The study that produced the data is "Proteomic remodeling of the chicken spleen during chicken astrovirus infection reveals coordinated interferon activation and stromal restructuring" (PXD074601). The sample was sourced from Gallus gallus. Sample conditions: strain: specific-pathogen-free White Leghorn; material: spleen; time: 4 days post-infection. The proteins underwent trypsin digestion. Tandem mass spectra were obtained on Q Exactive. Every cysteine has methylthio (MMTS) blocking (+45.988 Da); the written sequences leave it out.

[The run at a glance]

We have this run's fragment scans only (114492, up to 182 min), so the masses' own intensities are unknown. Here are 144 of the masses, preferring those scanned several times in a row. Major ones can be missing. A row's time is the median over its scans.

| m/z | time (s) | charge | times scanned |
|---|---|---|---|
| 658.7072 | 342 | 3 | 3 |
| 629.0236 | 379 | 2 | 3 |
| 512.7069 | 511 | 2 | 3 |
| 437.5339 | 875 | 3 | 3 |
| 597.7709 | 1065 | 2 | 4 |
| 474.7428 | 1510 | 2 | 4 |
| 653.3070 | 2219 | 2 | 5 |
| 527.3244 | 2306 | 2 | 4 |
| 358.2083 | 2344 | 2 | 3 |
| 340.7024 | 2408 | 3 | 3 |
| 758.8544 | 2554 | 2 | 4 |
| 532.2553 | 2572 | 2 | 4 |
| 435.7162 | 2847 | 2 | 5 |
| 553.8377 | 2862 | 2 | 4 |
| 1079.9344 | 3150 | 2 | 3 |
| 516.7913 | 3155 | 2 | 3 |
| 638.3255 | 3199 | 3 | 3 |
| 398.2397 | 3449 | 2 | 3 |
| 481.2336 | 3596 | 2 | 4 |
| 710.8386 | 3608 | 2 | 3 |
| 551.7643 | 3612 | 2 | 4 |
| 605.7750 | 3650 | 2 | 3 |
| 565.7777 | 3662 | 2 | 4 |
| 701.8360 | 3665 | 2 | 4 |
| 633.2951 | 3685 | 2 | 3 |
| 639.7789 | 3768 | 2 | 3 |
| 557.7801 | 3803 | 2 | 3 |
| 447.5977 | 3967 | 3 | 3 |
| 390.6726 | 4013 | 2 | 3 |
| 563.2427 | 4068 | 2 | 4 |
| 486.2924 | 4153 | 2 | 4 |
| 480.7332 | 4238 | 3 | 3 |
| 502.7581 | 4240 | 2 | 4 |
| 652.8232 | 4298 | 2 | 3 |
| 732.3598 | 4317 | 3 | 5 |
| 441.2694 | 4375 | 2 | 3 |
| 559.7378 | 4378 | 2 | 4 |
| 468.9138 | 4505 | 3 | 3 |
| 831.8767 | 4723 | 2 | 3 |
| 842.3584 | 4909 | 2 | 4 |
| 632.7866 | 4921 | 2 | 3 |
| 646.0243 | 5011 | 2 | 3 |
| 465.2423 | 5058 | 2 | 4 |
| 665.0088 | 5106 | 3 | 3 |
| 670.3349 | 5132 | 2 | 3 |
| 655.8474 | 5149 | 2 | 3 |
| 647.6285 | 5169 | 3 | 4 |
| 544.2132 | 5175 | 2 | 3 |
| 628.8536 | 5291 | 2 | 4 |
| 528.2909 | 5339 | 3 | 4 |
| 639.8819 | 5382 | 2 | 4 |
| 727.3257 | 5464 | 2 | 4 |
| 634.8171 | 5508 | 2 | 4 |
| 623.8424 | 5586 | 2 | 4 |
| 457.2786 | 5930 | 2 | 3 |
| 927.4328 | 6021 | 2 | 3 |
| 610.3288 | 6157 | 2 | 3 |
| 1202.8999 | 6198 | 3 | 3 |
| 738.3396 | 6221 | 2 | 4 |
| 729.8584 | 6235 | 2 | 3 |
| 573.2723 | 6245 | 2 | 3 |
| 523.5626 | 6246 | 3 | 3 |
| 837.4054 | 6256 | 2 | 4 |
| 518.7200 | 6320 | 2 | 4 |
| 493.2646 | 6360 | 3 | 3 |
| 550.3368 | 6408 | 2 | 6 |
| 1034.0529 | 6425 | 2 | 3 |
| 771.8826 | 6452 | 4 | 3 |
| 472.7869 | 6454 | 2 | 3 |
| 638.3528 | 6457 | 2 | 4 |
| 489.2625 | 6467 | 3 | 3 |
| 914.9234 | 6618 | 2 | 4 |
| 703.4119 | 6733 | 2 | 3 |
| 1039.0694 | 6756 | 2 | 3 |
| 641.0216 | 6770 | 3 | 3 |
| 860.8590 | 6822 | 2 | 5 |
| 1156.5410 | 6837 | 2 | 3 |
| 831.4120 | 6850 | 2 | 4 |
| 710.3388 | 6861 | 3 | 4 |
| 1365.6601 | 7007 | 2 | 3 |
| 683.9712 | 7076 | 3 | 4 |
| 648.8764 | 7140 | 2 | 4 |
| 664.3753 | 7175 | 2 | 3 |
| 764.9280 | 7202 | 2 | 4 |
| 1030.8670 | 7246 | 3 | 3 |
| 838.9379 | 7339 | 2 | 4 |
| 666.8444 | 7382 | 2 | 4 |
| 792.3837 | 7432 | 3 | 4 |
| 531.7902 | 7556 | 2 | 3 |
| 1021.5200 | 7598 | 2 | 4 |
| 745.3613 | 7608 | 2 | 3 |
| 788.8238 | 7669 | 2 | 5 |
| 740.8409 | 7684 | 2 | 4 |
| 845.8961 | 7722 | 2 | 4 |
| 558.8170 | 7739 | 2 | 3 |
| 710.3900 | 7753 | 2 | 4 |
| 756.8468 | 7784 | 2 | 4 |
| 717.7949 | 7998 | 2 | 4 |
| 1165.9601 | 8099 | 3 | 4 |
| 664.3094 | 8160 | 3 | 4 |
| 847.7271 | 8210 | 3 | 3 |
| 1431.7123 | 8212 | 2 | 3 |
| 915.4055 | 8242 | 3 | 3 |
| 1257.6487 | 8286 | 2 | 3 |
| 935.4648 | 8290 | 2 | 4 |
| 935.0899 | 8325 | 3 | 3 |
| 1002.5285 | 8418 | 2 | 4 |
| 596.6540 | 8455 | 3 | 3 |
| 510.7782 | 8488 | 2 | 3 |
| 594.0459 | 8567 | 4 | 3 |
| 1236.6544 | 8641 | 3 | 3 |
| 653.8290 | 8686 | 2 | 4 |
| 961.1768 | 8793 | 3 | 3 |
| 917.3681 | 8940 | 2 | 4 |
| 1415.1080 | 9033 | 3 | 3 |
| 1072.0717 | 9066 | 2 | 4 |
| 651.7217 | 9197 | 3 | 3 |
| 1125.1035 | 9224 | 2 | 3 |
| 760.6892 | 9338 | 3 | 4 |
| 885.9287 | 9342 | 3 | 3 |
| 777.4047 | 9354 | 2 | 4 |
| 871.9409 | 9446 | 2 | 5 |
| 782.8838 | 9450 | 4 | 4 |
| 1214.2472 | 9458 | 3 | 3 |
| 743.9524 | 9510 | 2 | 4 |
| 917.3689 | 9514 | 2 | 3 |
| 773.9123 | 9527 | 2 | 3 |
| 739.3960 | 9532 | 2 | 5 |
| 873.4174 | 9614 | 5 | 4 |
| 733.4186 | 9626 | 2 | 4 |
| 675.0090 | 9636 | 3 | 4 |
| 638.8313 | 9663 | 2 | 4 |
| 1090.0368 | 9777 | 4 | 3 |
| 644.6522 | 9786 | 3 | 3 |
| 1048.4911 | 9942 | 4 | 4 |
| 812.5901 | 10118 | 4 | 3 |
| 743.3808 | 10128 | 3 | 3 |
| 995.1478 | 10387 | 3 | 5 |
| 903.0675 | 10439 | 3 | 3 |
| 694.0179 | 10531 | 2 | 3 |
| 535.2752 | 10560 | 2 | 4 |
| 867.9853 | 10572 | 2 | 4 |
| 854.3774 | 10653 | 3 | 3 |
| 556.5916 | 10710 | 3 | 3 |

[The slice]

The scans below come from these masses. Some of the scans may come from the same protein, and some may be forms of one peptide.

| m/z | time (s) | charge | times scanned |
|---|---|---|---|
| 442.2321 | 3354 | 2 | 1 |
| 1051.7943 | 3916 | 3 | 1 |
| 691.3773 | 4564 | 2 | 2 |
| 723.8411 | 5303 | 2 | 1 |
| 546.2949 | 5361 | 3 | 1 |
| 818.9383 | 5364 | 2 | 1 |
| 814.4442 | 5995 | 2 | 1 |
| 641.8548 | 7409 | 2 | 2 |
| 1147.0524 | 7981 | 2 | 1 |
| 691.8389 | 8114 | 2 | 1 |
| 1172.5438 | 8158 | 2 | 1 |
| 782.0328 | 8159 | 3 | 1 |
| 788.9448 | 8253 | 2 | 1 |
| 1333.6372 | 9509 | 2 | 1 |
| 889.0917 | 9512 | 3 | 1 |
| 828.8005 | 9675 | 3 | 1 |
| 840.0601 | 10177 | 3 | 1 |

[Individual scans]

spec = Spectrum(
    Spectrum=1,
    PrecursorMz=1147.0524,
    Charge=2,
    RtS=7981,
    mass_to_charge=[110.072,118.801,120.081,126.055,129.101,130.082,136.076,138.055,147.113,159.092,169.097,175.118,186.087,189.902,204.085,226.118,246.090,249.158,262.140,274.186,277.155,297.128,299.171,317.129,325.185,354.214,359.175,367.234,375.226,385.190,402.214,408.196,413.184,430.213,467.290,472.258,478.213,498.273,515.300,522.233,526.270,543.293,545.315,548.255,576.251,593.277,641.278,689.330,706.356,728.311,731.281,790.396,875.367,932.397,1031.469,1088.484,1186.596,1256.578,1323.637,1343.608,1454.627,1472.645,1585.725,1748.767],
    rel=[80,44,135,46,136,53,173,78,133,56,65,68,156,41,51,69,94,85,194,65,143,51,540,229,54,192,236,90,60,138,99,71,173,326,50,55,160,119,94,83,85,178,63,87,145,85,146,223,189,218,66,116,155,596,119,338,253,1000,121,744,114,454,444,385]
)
First choice: IANMLYLESPAGVGFSYSEDK via the M+2 peak [very strong, 99%]
From: Lysosomal protective protein (CTSA, A0A8V0YMN1)
Matched peaks: 1256.578 (y(12)), 1343.608 (y(13)), 932.397 (y(8)), 299.171 (b(3)), 1472.645 (y(14)), 1585.725 (y(15)), 1088.484 (y(10)), 430.213 (b(4)), 1186.596 (b(11)-NH3), 359.175 (NML internal), 317.129 (ANM internal), 689.330 (b(6)-NH3), 728.311 (y(6)), 262.140 (y(2)), 706.356 (b(6)), 543.293 (b(5)), 136.076 (Imm-Y), 413.184 (b(4)-NH3), 478.213 (y(4)), 186.087 (AN internal), 875.367 (y(7)), 641.278 (y(5)), 277.155 (LY internal), 129.101 (y(1)-H2O), 120.081 (Imm-F), 147.113 (y(1)), 1031.469 (y(9)), 1454.627 (y(14)-H2O), 402.214 (a(4)), 246.090 (NM internal), 515.300 (a(5)), 249.158 (LY-CO internal), 526.270 (b(5)-NH3), 522.233 (NMLY internal), 408.196 (MLY internal), 226.118 (PAG internal), 169.097 (PA internal), 325.185 (PAGV internal)

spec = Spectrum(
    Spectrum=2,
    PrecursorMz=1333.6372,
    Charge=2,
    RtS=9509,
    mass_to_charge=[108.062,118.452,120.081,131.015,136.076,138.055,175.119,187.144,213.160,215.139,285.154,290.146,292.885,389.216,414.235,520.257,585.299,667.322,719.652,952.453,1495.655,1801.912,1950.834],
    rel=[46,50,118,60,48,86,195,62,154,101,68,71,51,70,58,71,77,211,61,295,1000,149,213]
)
First choice: IVLGNFASGPVDPEMADGIDFMVDR via the M+1 peak [strong, 90%]
From: Maspardin (SPG21, A0A8V0ZGJ1)
Matched peaks: 1495.655 (y(13)), 952.453 (y(8)), 667.322 (y(5)), 175.119 (y(1)), 213.160 (b(2)), 120.081 (Imm-F), 520.257 (y(4)), 290.146 (y(2)), 389.216 (y(3)), 285.154 (LGN internal)

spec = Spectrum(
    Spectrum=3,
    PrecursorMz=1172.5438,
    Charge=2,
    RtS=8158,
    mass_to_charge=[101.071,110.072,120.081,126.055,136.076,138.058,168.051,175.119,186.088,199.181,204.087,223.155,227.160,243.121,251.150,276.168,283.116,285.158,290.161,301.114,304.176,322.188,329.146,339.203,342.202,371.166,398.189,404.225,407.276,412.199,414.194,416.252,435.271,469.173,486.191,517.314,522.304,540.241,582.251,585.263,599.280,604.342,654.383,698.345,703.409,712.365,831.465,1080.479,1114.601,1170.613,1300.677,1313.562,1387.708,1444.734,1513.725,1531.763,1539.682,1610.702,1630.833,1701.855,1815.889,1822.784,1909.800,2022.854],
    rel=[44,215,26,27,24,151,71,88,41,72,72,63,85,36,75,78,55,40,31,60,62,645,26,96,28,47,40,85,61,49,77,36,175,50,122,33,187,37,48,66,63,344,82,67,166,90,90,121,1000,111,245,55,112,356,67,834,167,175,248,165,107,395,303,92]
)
First choice: ALHISPDAPEWQVCSFEVNR [strong, 90%]
From: Lysosomal protective protein (CTSA, A0A8V0YMN1)
Matched peaks: 322.188 (b(3)), 1822.784 (y(15)), 1444.734 (b(13)), 1909.800 (y(16)), 110.072 (Imm-H), 522.304 (b(5)), 435.271 (b(4)), 1610.702 (y(13)), 1539.682 (y(12)), 1080.479 (y(18)++), 175.119 (y(1)), 304.176 (b(3)-H2O), 407.276 (a(4)), 1313.562 (y(10)), 101.071 (Imm-Q), 120.081 (Imm-F)

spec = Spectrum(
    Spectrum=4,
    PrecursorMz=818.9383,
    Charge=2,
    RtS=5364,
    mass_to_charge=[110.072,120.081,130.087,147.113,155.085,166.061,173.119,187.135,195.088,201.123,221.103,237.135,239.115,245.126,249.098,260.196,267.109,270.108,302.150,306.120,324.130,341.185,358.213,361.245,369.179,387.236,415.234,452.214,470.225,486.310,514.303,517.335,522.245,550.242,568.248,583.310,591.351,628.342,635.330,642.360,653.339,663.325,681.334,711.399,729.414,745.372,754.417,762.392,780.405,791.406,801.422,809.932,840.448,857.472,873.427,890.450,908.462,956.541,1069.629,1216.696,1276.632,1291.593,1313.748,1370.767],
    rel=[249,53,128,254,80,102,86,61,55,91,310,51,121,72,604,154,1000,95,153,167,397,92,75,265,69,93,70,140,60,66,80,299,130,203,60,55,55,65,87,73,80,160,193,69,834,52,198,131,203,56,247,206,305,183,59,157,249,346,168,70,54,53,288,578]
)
First choice: EHGPFLVQPDGVTLK [very strong, 99%]
From: Lysosomal protective protein (CTSA, A0A8V0YMN1)
Matched peaks: 267.109 (b(2)), 729.414 (y(7)), 249.098 (b(2)-H2O), 1370.767 (y(13)), 324.130 (b(3)), 956.541 (y(9)), 840.448 (y(8)-NH3), 517.335 (y(5)), 1313.748 (y(12)), 361.245 (y(3)), 147.113 (y(1)), 908.462 (b(8)), 110.072 (Imm-H), 809.932 (p-H2O++), 780.405 (b(7)), 550.242 (b(5)-H2O), 754.417 (y(14)++), 681.334 (b(6)), 857.472 (y(8)), 1069.629 (y(10)), 306.120 (b(3)-H2O), 663.325 (b(6)-H2O), 890.450 (b(8)-H2O), 260.196 (y(2)), 302.150 (GPF internal), 762.392 (b(7)-H2O), 130.087 (y(1)-NH3), 239.115 (a(2)), 270.108 (PDG internal), 201.123 (VT internal), 653.339 (a(6)), 358.213 (PFL internal), 245.126 (PF internal), 415.234 (GPFL internal), 1216.696 (y(11)), 369.179 (PDGV internal), 711.399 (y(7)-H2O), 568.248 (b(5)), 470.225 (PDGVT internal), 195.088 (HG internal), 583.310 (PDGVTL internal), 1276.632 (b(12)), 120.081 (Imm-F)

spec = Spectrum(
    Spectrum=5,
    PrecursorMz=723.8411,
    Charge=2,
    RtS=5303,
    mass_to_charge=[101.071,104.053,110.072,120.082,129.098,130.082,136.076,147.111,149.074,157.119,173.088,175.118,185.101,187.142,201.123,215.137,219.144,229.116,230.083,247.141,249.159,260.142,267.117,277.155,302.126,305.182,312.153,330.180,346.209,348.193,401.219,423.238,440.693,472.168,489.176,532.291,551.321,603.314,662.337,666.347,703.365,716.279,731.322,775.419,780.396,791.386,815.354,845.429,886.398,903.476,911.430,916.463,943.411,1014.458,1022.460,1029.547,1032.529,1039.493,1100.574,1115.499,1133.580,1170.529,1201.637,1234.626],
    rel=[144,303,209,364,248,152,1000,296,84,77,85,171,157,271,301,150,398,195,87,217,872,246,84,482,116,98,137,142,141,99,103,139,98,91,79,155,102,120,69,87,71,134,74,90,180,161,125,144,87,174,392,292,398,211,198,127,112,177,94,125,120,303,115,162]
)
First choice: LYMQMNDQYLK [very strong, 99%]
From: Lysosomal protective protein (CTSA, A0A8V0YMN1)
Matched peaks: 136.076 (Imm-Y), 249.159 (a(2)), 277.155 (b(2)), 911.430 (y(7)), 1170.529 (y(9)), 104.053 (Imm-M), 147.111 (y(1)), 1022.460 (y(8)-NH3), 780.396 (y(6)), 1039.493 (y(8)), 101.071 (Imm-Q), 551.321 (y(4)), 666.347 (y(5)), 489.176 (QMND internal)
Likely co-fragmented peptide: VNDTIQIDLETGK/2 at m/z 723.38, with 305.182 (y(3)), 662.337 (y(6)), 775.419 (y(7)), 903.476 (y(8))

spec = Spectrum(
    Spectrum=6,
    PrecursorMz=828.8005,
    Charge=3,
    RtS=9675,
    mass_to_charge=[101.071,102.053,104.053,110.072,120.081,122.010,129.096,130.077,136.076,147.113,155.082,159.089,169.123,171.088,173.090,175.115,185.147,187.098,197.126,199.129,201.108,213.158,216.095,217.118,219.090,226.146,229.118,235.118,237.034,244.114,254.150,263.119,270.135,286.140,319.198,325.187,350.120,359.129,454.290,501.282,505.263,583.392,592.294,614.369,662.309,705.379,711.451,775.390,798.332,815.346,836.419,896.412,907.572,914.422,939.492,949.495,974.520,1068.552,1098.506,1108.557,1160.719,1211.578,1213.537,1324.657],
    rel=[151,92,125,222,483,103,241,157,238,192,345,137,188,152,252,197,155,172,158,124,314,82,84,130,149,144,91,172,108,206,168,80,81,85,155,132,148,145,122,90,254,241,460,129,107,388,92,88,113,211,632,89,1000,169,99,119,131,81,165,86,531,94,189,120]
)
First choice: SCLITFKPGAFIPGVPVQPVVLR [strong, 90%]
From: Lysophosphatidylcholine acyltransferase 1 (LPCAT1, A0A8V0XY23)
Matched peaks: 907.572 (y(8)), 1160.719 (y(11)), 120.081 (Imm-F), 583.392 (y(5)), 175.115 (y(1)), 254.150 (PGV internal), 101.071 (Imm-Q), 350.120 (b(3)), 325.187 (PVQ internal), 454.290 (y(8)++), 1324.657 (b(12)), 237.034 (b(2)), 1211.578 (b(11)), 711.451 (y(6))
Likely co-fragmented peptide: AEGSDVANAVLDGADCIMLSGETAK/3 at m/z 828.37, with 147.113 (y(1)), 319.198 (y(3)), 505.263 (y(5)), 592.294 (y(6)), 705.379 (y(7)), 836.419 (y(8)), 914.422 (b(10)), 949.495 (y(9))

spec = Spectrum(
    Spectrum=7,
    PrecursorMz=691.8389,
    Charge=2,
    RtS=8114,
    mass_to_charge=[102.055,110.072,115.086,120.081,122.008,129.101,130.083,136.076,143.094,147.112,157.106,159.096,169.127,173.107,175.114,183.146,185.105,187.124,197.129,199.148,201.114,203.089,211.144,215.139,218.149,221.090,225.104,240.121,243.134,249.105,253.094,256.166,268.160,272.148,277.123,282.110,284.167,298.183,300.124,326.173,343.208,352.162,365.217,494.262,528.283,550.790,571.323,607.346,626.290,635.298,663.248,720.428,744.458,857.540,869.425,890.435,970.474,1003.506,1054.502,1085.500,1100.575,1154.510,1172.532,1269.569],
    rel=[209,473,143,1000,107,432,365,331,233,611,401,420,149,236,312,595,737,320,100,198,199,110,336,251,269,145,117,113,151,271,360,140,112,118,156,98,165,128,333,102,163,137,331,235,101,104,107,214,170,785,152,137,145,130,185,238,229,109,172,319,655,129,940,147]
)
First choice: LPSDTCLLEFAK [very strong, 99%]
From: Lysophosphatidylcholine acyltransferase 1 (LPCAT1, A0A8V0XY23)
Matched peaks: 120.081 (Imm-F), 1172.532 (y(10)), 635.298 (y(11)++), 147.112 (y(1)), 129.101 (y(1)-H2O), 211.144 (b(2)), 365.217 (y(3)), 1085.500 (y(9)), 218.149 (y(2)), 494.262 (y(4)), 970.474 (y(8)), 607.346 (y(5)), 102.055 (Imm-E), 869.425 (y(7)), 626.290 (y(11)-H2O++), 663.248 (b(6)), 720.428 (y(6)), 1154.510 (y(10)-H2O)

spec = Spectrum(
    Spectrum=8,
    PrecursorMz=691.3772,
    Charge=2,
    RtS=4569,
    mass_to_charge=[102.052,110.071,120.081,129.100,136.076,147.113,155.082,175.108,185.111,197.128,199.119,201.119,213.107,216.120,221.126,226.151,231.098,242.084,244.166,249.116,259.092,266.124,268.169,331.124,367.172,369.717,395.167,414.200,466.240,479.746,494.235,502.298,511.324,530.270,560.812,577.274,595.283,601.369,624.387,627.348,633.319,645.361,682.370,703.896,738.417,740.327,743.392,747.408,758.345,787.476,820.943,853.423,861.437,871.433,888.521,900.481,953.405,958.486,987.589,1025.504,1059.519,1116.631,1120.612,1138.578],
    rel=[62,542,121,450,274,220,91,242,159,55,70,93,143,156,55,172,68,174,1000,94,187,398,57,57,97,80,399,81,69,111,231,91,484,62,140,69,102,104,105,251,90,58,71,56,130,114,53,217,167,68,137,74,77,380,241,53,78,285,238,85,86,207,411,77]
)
First choice: AGHEVTYLPGLPK [very strong, 99%]
From: Lysosomal protective protein (CTSA, A0A8V0YMN1)
Matched peaks: 244.166 (y(2)), 110.071 (Imm-H), 511.324 (y(5)), 395.167 (b(4)), 266.124 (b(3)), 871.433 (b(8)), 136.076 (Imm-Y), 627.348 (y(11)++), 888.521 (y(8)), 987.589 (y(9)), 494.235 (b(5)), 147.113 (y(1)), 1116.631 (y(10)), 758.345 (b(7)), 595.283 (b(6)), 367.172 (a(4)), 155.082 (PG internal), 1025.504 (b(10)), 853.423 (b(8)-H2O), 682.370 (p-H2O++), 577.274 (b(6)-H2O), 466.240 (a(5)), 787.476 (y(7))

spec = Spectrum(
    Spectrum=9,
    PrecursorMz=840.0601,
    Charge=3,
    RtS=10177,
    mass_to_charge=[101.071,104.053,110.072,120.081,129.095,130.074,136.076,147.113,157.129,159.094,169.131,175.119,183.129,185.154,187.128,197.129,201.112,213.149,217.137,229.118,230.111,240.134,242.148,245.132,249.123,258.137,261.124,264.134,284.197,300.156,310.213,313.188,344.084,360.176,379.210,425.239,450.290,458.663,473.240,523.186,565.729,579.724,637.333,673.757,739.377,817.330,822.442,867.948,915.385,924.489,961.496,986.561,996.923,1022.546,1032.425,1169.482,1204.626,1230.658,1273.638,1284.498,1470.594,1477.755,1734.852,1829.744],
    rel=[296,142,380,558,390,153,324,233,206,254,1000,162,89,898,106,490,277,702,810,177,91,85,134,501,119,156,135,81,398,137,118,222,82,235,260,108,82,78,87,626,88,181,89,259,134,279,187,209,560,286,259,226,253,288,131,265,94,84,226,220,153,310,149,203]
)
First choice: VIALQYPVYWDHLEFCDGFR via the M+1 peak [strong, 90%]; VIALQ[Deamidated]YPVYWDHLEFCDGFR [very weak, 10%]
A deamidated peptide is hard to tell from a heavier isotope of the unmodified one.
From: Maspardin (SPG21, A0A8V0ZGJ1)
Matched peaks (top candidate): 915.385 (y(14)++), 120.081 (Imm-F), 284.197 (b(3)), 110.072 (Imm-H), 136.076 (Imm-Y), 101.071 (Imm-Q), 817.330 (y(12)++), 1169.482 (y(9)), 379.210 (y(3)), 159.094 (Imm-W), 996.923 (y(15)++), 313.188 (ALQ internal), 1284.498 (y(10)), 1829.744 (y(14)), 175.119 (y(1)), 1470.594 (y(11)), 1032.425 (y(8))

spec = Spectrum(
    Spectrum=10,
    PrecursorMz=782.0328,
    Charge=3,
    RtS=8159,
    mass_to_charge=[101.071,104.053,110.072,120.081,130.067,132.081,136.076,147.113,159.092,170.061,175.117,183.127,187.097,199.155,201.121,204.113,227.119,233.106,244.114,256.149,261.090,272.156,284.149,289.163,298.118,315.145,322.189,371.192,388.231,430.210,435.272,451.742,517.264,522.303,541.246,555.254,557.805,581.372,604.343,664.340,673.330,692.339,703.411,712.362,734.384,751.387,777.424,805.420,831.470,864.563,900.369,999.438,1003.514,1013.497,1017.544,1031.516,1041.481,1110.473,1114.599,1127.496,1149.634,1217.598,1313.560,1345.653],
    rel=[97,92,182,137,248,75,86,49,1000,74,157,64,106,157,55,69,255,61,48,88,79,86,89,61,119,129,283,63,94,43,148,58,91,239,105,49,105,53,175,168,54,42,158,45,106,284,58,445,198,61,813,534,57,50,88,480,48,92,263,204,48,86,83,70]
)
The same neutral mass as scan 3, at another charge and at about the same time. Shared peaks include scan 3's b(3), b(4), b(5) and y(1).
First choice: ALHISPDAPEWQVCSFEVNR [very strong, 99%]
From: Lysosomal protective protein (CTSA, A0A8V0YMN1)
Matched peaks: 159.092 (Imm-W), 900.369 (y(7)), 999.438 (y(8)), 1031.516 (b(10)), 805.420 (b(8)), 322.189 (b(3)), 522.303 (b(5)), 1127.496 (y(9)), 110.072 (Imm-H), 664.340 (y(5)), 175.117 (y(1)), 435.272 (b(4)), 120.081 (Imm-F), 315.145 (WQ internal), 734.384 (b(7)), 101.071 (Imm-Q), 388.231 (y(3)), 1110.473 (y(9)-NH3), 1217.598 (b(11)), 1345.653 (b(12)), 289.163 (y(2)), 451.742 (b(9)++), 777.424 (a(8)), 1003.514 (a(10)), 201.121 (IS internal), 673.330 (b(12)++), 1013.497 (b(10)-H2O)

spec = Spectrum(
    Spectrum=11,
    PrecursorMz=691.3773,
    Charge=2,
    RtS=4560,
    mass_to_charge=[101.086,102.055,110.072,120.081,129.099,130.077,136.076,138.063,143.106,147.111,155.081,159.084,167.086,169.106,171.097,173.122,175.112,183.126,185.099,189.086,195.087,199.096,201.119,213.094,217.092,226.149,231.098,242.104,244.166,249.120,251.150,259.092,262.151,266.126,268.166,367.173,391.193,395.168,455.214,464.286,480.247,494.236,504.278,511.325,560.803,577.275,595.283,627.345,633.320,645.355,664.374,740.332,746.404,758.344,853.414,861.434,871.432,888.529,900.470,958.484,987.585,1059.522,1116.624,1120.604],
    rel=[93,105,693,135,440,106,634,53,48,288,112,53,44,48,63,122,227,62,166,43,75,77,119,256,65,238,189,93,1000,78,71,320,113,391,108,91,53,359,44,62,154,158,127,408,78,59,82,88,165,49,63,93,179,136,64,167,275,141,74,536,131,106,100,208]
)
Same precursor as scan 8 and at about the same time. Recurring here: that scan's b(8), y(1), y(2), y(5), y(8), y(9), y(10) and y(11)++.
First choice: AGHEVTYLPGLPK [very strong, 99%]
From: Lysosomal protective protein (CTSA, A0A8V0YMN1)
Matched peaks: 244.166 (y(2)), 110.072 (Imm-H), 136.076 (Imm-Y), 511.325 (y(5)), 266.126 (b(3)), 395.168 (b(4)), 147.111 (y(1)), 871.432 (b(8)), 494.236 (b(5)), 888.529 (y(8)), 758.344 (b(7)), 987.585 (y(9)), 155.081 (PG internal), 268.166 (LPG internal), 102.055 (Imm-E), 1116.624 (y(10)), 740.332 (b(7)-H2O), 367.173 (a(4)), 627.345 (y(11)++), 595.283 (b(6)), 195.087 (GH internal), 853.414 (b(8)-H2O), 577.275 (b(6)-H2O)

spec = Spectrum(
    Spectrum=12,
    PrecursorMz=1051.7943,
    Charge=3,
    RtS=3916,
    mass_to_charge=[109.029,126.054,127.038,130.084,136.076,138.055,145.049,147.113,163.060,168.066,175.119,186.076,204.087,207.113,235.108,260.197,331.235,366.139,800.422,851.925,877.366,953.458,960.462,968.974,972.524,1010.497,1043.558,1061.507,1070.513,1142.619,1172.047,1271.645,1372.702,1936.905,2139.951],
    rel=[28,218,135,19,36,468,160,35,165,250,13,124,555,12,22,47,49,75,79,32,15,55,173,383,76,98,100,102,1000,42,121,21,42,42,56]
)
First choice: YATN[Glycan:HexNAc2Hex5]DTEVAHNNYLALK [strong, 90%]
From: Lysosomal protective protein (CTSA, A0A8V0YMN1)
Matched peaks: 1070.513 (Y1++), 204.087 (HexNAc oxonium), 138.055 (HexNAc fragment oxonium), 968.974 (Y0++), 168.066 (HexNAc-2H2O oxonium), 186.076 (HexNAc-H2O oxonium), 1172.047 (Y2++), 1043.558 (y(9)), 972.524 (y(8)), 366.139 (HexHexNAc oxonium), 331.235 (y(3)), 260.197 (y(2)), 1936.905 (Y0), 1142.619 (y(10)), 1372.702 (y(12)), 136.076 (Imm-Y), 147.113 (y(1)), 851.925 (y(15)++), 235.108 (b(2)), 130.084 (y(1)-NH3), 877.366 (b(8)-NH3), 207.113 (a(2))

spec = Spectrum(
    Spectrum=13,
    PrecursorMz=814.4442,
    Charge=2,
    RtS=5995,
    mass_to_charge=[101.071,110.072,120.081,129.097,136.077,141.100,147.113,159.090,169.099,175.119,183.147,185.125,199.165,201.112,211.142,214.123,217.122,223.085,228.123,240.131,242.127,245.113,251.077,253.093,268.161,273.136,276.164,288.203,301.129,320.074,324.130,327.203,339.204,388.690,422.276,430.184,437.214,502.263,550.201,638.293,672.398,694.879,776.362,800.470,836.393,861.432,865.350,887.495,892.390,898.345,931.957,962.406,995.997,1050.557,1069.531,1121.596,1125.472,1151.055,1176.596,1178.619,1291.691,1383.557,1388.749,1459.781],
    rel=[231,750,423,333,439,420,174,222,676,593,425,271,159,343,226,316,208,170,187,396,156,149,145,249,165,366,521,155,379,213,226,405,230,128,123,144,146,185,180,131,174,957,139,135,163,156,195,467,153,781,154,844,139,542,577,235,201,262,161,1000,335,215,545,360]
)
First choice: APAPLGAYSQAVLVDR [very strong, 99%]
From: Reactive intermediate imine deaminase A homolog (RIDA, A0A8V0YC17)
Matched peaks: 1178.619 (y(11)), 694.879 (y(13)++), 169.099 (b(2)), 175.119 (y(1)), 1388.749 (y(13)), 1050.557 (y(9)), 887.495 (y(8)), 136.077 (Imm-Y), 141.100 (a(2)), 240.131 (b(3)), 1459.781 (y(14)), 1291.691 (y(12)), 1121.596 (y(10)), 101.071 (Imm-Q), 339.204 (APLG internal), 502.263 (PLGAY internal), 672.398 (y(6)), 800.470 (y(7))

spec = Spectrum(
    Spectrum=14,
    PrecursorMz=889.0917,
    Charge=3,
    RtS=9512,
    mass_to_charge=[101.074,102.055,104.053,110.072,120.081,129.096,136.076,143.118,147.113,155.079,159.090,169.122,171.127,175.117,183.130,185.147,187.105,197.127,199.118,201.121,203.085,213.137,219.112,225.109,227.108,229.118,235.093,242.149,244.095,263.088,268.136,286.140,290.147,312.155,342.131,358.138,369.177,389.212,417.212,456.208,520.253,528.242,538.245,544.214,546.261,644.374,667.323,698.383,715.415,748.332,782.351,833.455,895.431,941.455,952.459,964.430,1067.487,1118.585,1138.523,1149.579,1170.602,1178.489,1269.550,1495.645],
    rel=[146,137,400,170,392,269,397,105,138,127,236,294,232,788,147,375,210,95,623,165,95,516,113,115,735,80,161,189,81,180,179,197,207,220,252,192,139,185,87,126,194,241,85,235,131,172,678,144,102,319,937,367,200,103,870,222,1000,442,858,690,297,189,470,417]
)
First choice: IVLGNFASGPVDPEMADGIDFMVDR [very strong, 99%]
From: Maspardin (SPG21, A0A8V0ZGJ1)
Matched peaks: 1067.487 (y(9)), 782.351 (y(6)), 952.459 (y(8)), 1138.523 (y(10)), 175.117 (y(1)), 667.323 (y(5)), 1269.550 (y(11)), 1495.645 (y(13)), 104.053 (Imm-M), 120.081 (Imm-F), 748.332 (y(13)++), 1170.602 (b(12)), 342.131 (DPE internal), 312.155 (PVD internal), 290.147 (y(2)), 895.431 (y(7)), 286.140 (DGI internal), 520.253 (y(4)), 389.212 (y(3)), 644.374 (b(6)), 698.383 (b(7)-NH3), 369.177 (GPVD internal), 102.055 (Imm-E), 219.112 (FA internal), 715.415 (b(7)), 197.127 (PV internal), 203.085 (MA internal), 244.095 (ADG internal), 229.118 (ID internal)

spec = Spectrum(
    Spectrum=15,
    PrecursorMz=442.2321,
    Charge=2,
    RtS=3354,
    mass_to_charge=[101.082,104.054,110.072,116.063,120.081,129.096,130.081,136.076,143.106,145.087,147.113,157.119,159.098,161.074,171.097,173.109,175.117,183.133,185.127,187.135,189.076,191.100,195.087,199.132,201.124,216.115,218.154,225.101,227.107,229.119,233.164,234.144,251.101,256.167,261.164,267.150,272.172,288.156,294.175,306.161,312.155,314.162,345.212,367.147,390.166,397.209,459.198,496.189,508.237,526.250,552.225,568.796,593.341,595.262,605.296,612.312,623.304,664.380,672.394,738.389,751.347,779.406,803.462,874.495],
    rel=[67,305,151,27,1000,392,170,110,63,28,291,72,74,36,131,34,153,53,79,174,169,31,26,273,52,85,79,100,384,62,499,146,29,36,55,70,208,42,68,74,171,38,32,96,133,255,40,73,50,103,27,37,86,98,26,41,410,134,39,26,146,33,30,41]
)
First choice: LFPEYSK [very strong, 99%]
From: Lysosomal protective protein (CTSA, A0A8V0YMN1)
Matched peaks: 120.081 (Imm-F), 233.164 (a(2)), 623.304 (y(5)), 147.113 (y(1)), 397.209 (y(3)), 312.155 (y(5)++), 234.144 (y(2)), 390.166 (PEY internal), 136.076 (Imm-Y), 526.250 (y(4)), 508.237 (y(4)-H2O), 605.296 (y(5)-H2O)
Likely co-fragmented peptide: MGVVECAK/2 at m/z 441.70, with 367.147 (y(3)), 496.189 (y(4)), 595.262 (y(5)), 751.347 (y(7))

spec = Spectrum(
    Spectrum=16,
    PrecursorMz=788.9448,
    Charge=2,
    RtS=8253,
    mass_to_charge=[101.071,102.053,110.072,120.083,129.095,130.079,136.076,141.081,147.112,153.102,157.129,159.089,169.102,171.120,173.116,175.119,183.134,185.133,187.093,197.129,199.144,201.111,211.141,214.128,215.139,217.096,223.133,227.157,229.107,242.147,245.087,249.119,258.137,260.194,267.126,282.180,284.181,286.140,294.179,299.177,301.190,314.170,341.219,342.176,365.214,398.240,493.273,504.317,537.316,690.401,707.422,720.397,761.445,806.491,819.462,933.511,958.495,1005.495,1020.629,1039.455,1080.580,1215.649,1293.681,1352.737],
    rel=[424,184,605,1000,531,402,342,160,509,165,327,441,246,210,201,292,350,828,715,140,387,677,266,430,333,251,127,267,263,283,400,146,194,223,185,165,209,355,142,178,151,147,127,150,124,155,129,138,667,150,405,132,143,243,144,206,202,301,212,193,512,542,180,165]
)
First choice: ALVNVFNVQVQAFK [very strong, 99%]
From: Lysosome-associated membrane glycoprotein 1 (LAMP1, P05300)
Matched peaks: 120.083 (Imm-F), 1080.580 (y(9)), 147.112 (y(1)), 101.071 (Imm-Q), 157.129 (a(2)), 933.511 (y(8)), 1293.681 (y(11)), 398.240 (b(4)), 819.462 (y(7)), 294.179 (y(2)), 720.397 (y(6)), 493.273 (y(4)), 365.214 (y(3))

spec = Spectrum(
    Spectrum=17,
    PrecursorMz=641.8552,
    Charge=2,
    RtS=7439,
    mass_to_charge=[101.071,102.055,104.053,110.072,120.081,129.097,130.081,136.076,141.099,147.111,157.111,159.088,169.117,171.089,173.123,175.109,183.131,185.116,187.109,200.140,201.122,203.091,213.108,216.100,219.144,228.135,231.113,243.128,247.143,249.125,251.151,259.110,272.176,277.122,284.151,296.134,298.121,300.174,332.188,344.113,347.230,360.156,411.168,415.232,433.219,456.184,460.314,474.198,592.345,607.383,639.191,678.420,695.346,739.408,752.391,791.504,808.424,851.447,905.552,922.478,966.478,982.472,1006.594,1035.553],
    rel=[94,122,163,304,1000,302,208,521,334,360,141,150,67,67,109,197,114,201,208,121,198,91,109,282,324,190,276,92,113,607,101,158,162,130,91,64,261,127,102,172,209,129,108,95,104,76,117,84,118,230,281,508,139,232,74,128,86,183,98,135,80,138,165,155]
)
First choice: EFTNIAFLTVK [very strong, 99%]
From: Lysosomal protective protein (CTSA, A0A8V0YMN1)
Matched peaks: 120.081 (Imm-F), 249.125 (a(2)), 678.420 (y(6)), 147.111 (y(1)), 607.383 (y(5)), 347.230 (y(3)), 1006.594 (y(9)), 259.110 (b(2)-H2O), 277.122 (b(2)), 360.156 (b(3)-H2O), 791.504 (y(7)), 102.055 (a(1)), 460.314 (y(4)), 905.552 (y(8)), 474.198 (b(4)-H2O)

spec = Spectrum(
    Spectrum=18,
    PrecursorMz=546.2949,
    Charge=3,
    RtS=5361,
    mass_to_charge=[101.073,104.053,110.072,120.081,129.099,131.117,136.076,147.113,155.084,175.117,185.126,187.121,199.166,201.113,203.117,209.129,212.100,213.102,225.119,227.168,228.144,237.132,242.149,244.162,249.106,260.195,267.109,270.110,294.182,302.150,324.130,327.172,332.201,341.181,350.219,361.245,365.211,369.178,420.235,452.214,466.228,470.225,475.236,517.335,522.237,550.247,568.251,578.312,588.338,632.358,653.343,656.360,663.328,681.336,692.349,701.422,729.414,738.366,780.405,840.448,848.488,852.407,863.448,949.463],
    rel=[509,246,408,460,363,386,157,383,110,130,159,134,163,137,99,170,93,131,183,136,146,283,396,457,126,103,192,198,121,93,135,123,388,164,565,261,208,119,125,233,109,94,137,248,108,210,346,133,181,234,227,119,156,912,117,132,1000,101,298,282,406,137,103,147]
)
Same neutral mass as scan 4, in a different charge state and at about the same time. Recurring here: that scan's b(5), b(6), b(7), y(1), y(2), y(3), y(5) and y(7).
First choice: EHGPFLVQPDGVTLK [very strong, 99%]
From: Lysosomal protective protein (CTSA, A0A8V0YMN1)
Matched peaks: 729.414 (y(7)), 681.336 (b(6)), 120.081 (Imm-F), 110.072 (Imm-H), 147.113 (y(1)), 568.251 (b(5)), 780.405 (b(7)), 840.448 (y(8)-NH3), 361.245 (y(3)), 517.335 (y(5)), 632.358 (y(6)), 653.343 (a(6)), 365.211 (y(7)++), 270.110 (PDG internal), 267.109 (b(2)), 663.328 (b(6)-H2O), 324.130 (b(3)), 420.235 (y(8)-H2O++), 369.178 (PDGV internal), 260.195 (y(2)), 470.225 (PDGVT internal), 302.150 (GPF internal)

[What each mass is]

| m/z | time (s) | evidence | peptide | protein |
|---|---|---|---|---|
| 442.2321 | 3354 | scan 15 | LFPEYSK | CTSA |
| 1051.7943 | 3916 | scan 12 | YATN[Glycan:HexNAc2Hex5]DTEVAHNNYLALK | CTSA |
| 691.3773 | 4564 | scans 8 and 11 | AGHEVTYLPGLPK | CTSA |
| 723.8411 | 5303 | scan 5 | LYMQMNDQYLK | CTSA |
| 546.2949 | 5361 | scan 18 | EHGPFLVQPDGVTLK | CTSA |
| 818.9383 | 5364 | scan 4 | EHGPFLVQPDGVTLK | CTSA |
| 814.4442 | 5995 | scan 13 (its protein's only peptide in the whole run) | APAPLGAYSQAVLVDR | RIDA (rests on one peptide) |
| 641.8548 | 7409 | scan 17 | EFTNIAFLTVK | CTSA |
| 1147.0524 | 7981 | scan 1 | IANMLYLESPAGVGFSYSEDK via the M+2 peak | CTSA |
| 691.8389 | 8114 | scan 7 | LPSDTCLLEFAK | LPCAT1 |
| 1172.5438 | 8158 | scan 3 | ALHISPDAPEWQVCSFEVNR | CTSA |
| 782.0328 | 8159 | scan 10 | ALHISPDAPEWQVCSFEVNR | CTSA |
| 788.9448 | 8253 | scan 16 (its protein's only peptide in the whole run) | ALVNVFNVQVQAFK | LAMP1 (rests on one peptide) |
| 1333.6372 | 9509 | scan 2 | IVLGNFASGPVDPEMADGIDFMVDR via the M+1 peak | SPG21 |
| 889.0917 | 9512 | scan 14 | IVLGNFASGPVDPEMADGIDFMVDR | SPG21 |
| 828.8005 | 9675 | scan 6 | SCLITFKPGAFIPGVPVQPVVLR | LPCAT1 |
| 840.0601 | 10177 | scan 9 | VIALQYPVYWDHLEFCDGFR via the M+1 peak | SPG21 |

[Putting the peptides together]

- Scans 1, 3, 4, 5, 8, 10, 11, 12, 15, 17 and 18: 8 peptides of Lysosomal protective protein (CTSA, A0A8V0YMN1). These scans cover residues 677-689, 743-757, 766-786, 788-804, 809-815, 998-1017, 1022-1032 and 1091-1101 of its 1128 residues.
- Scans 2, 9 and 14: 2 peptides of Maspardin (SPG21, A0A8V0ZGJ1). These scans cover residues 83-102 and 173-197 of its 320 residues.
- Scans 6 and 7: 2 peptides of Lysophosphatidylcholine acyltransferase 1 (LPCAT1, A0A8V0XY23). These scans cover residues 208-230 and 318-329 of its 526 residues.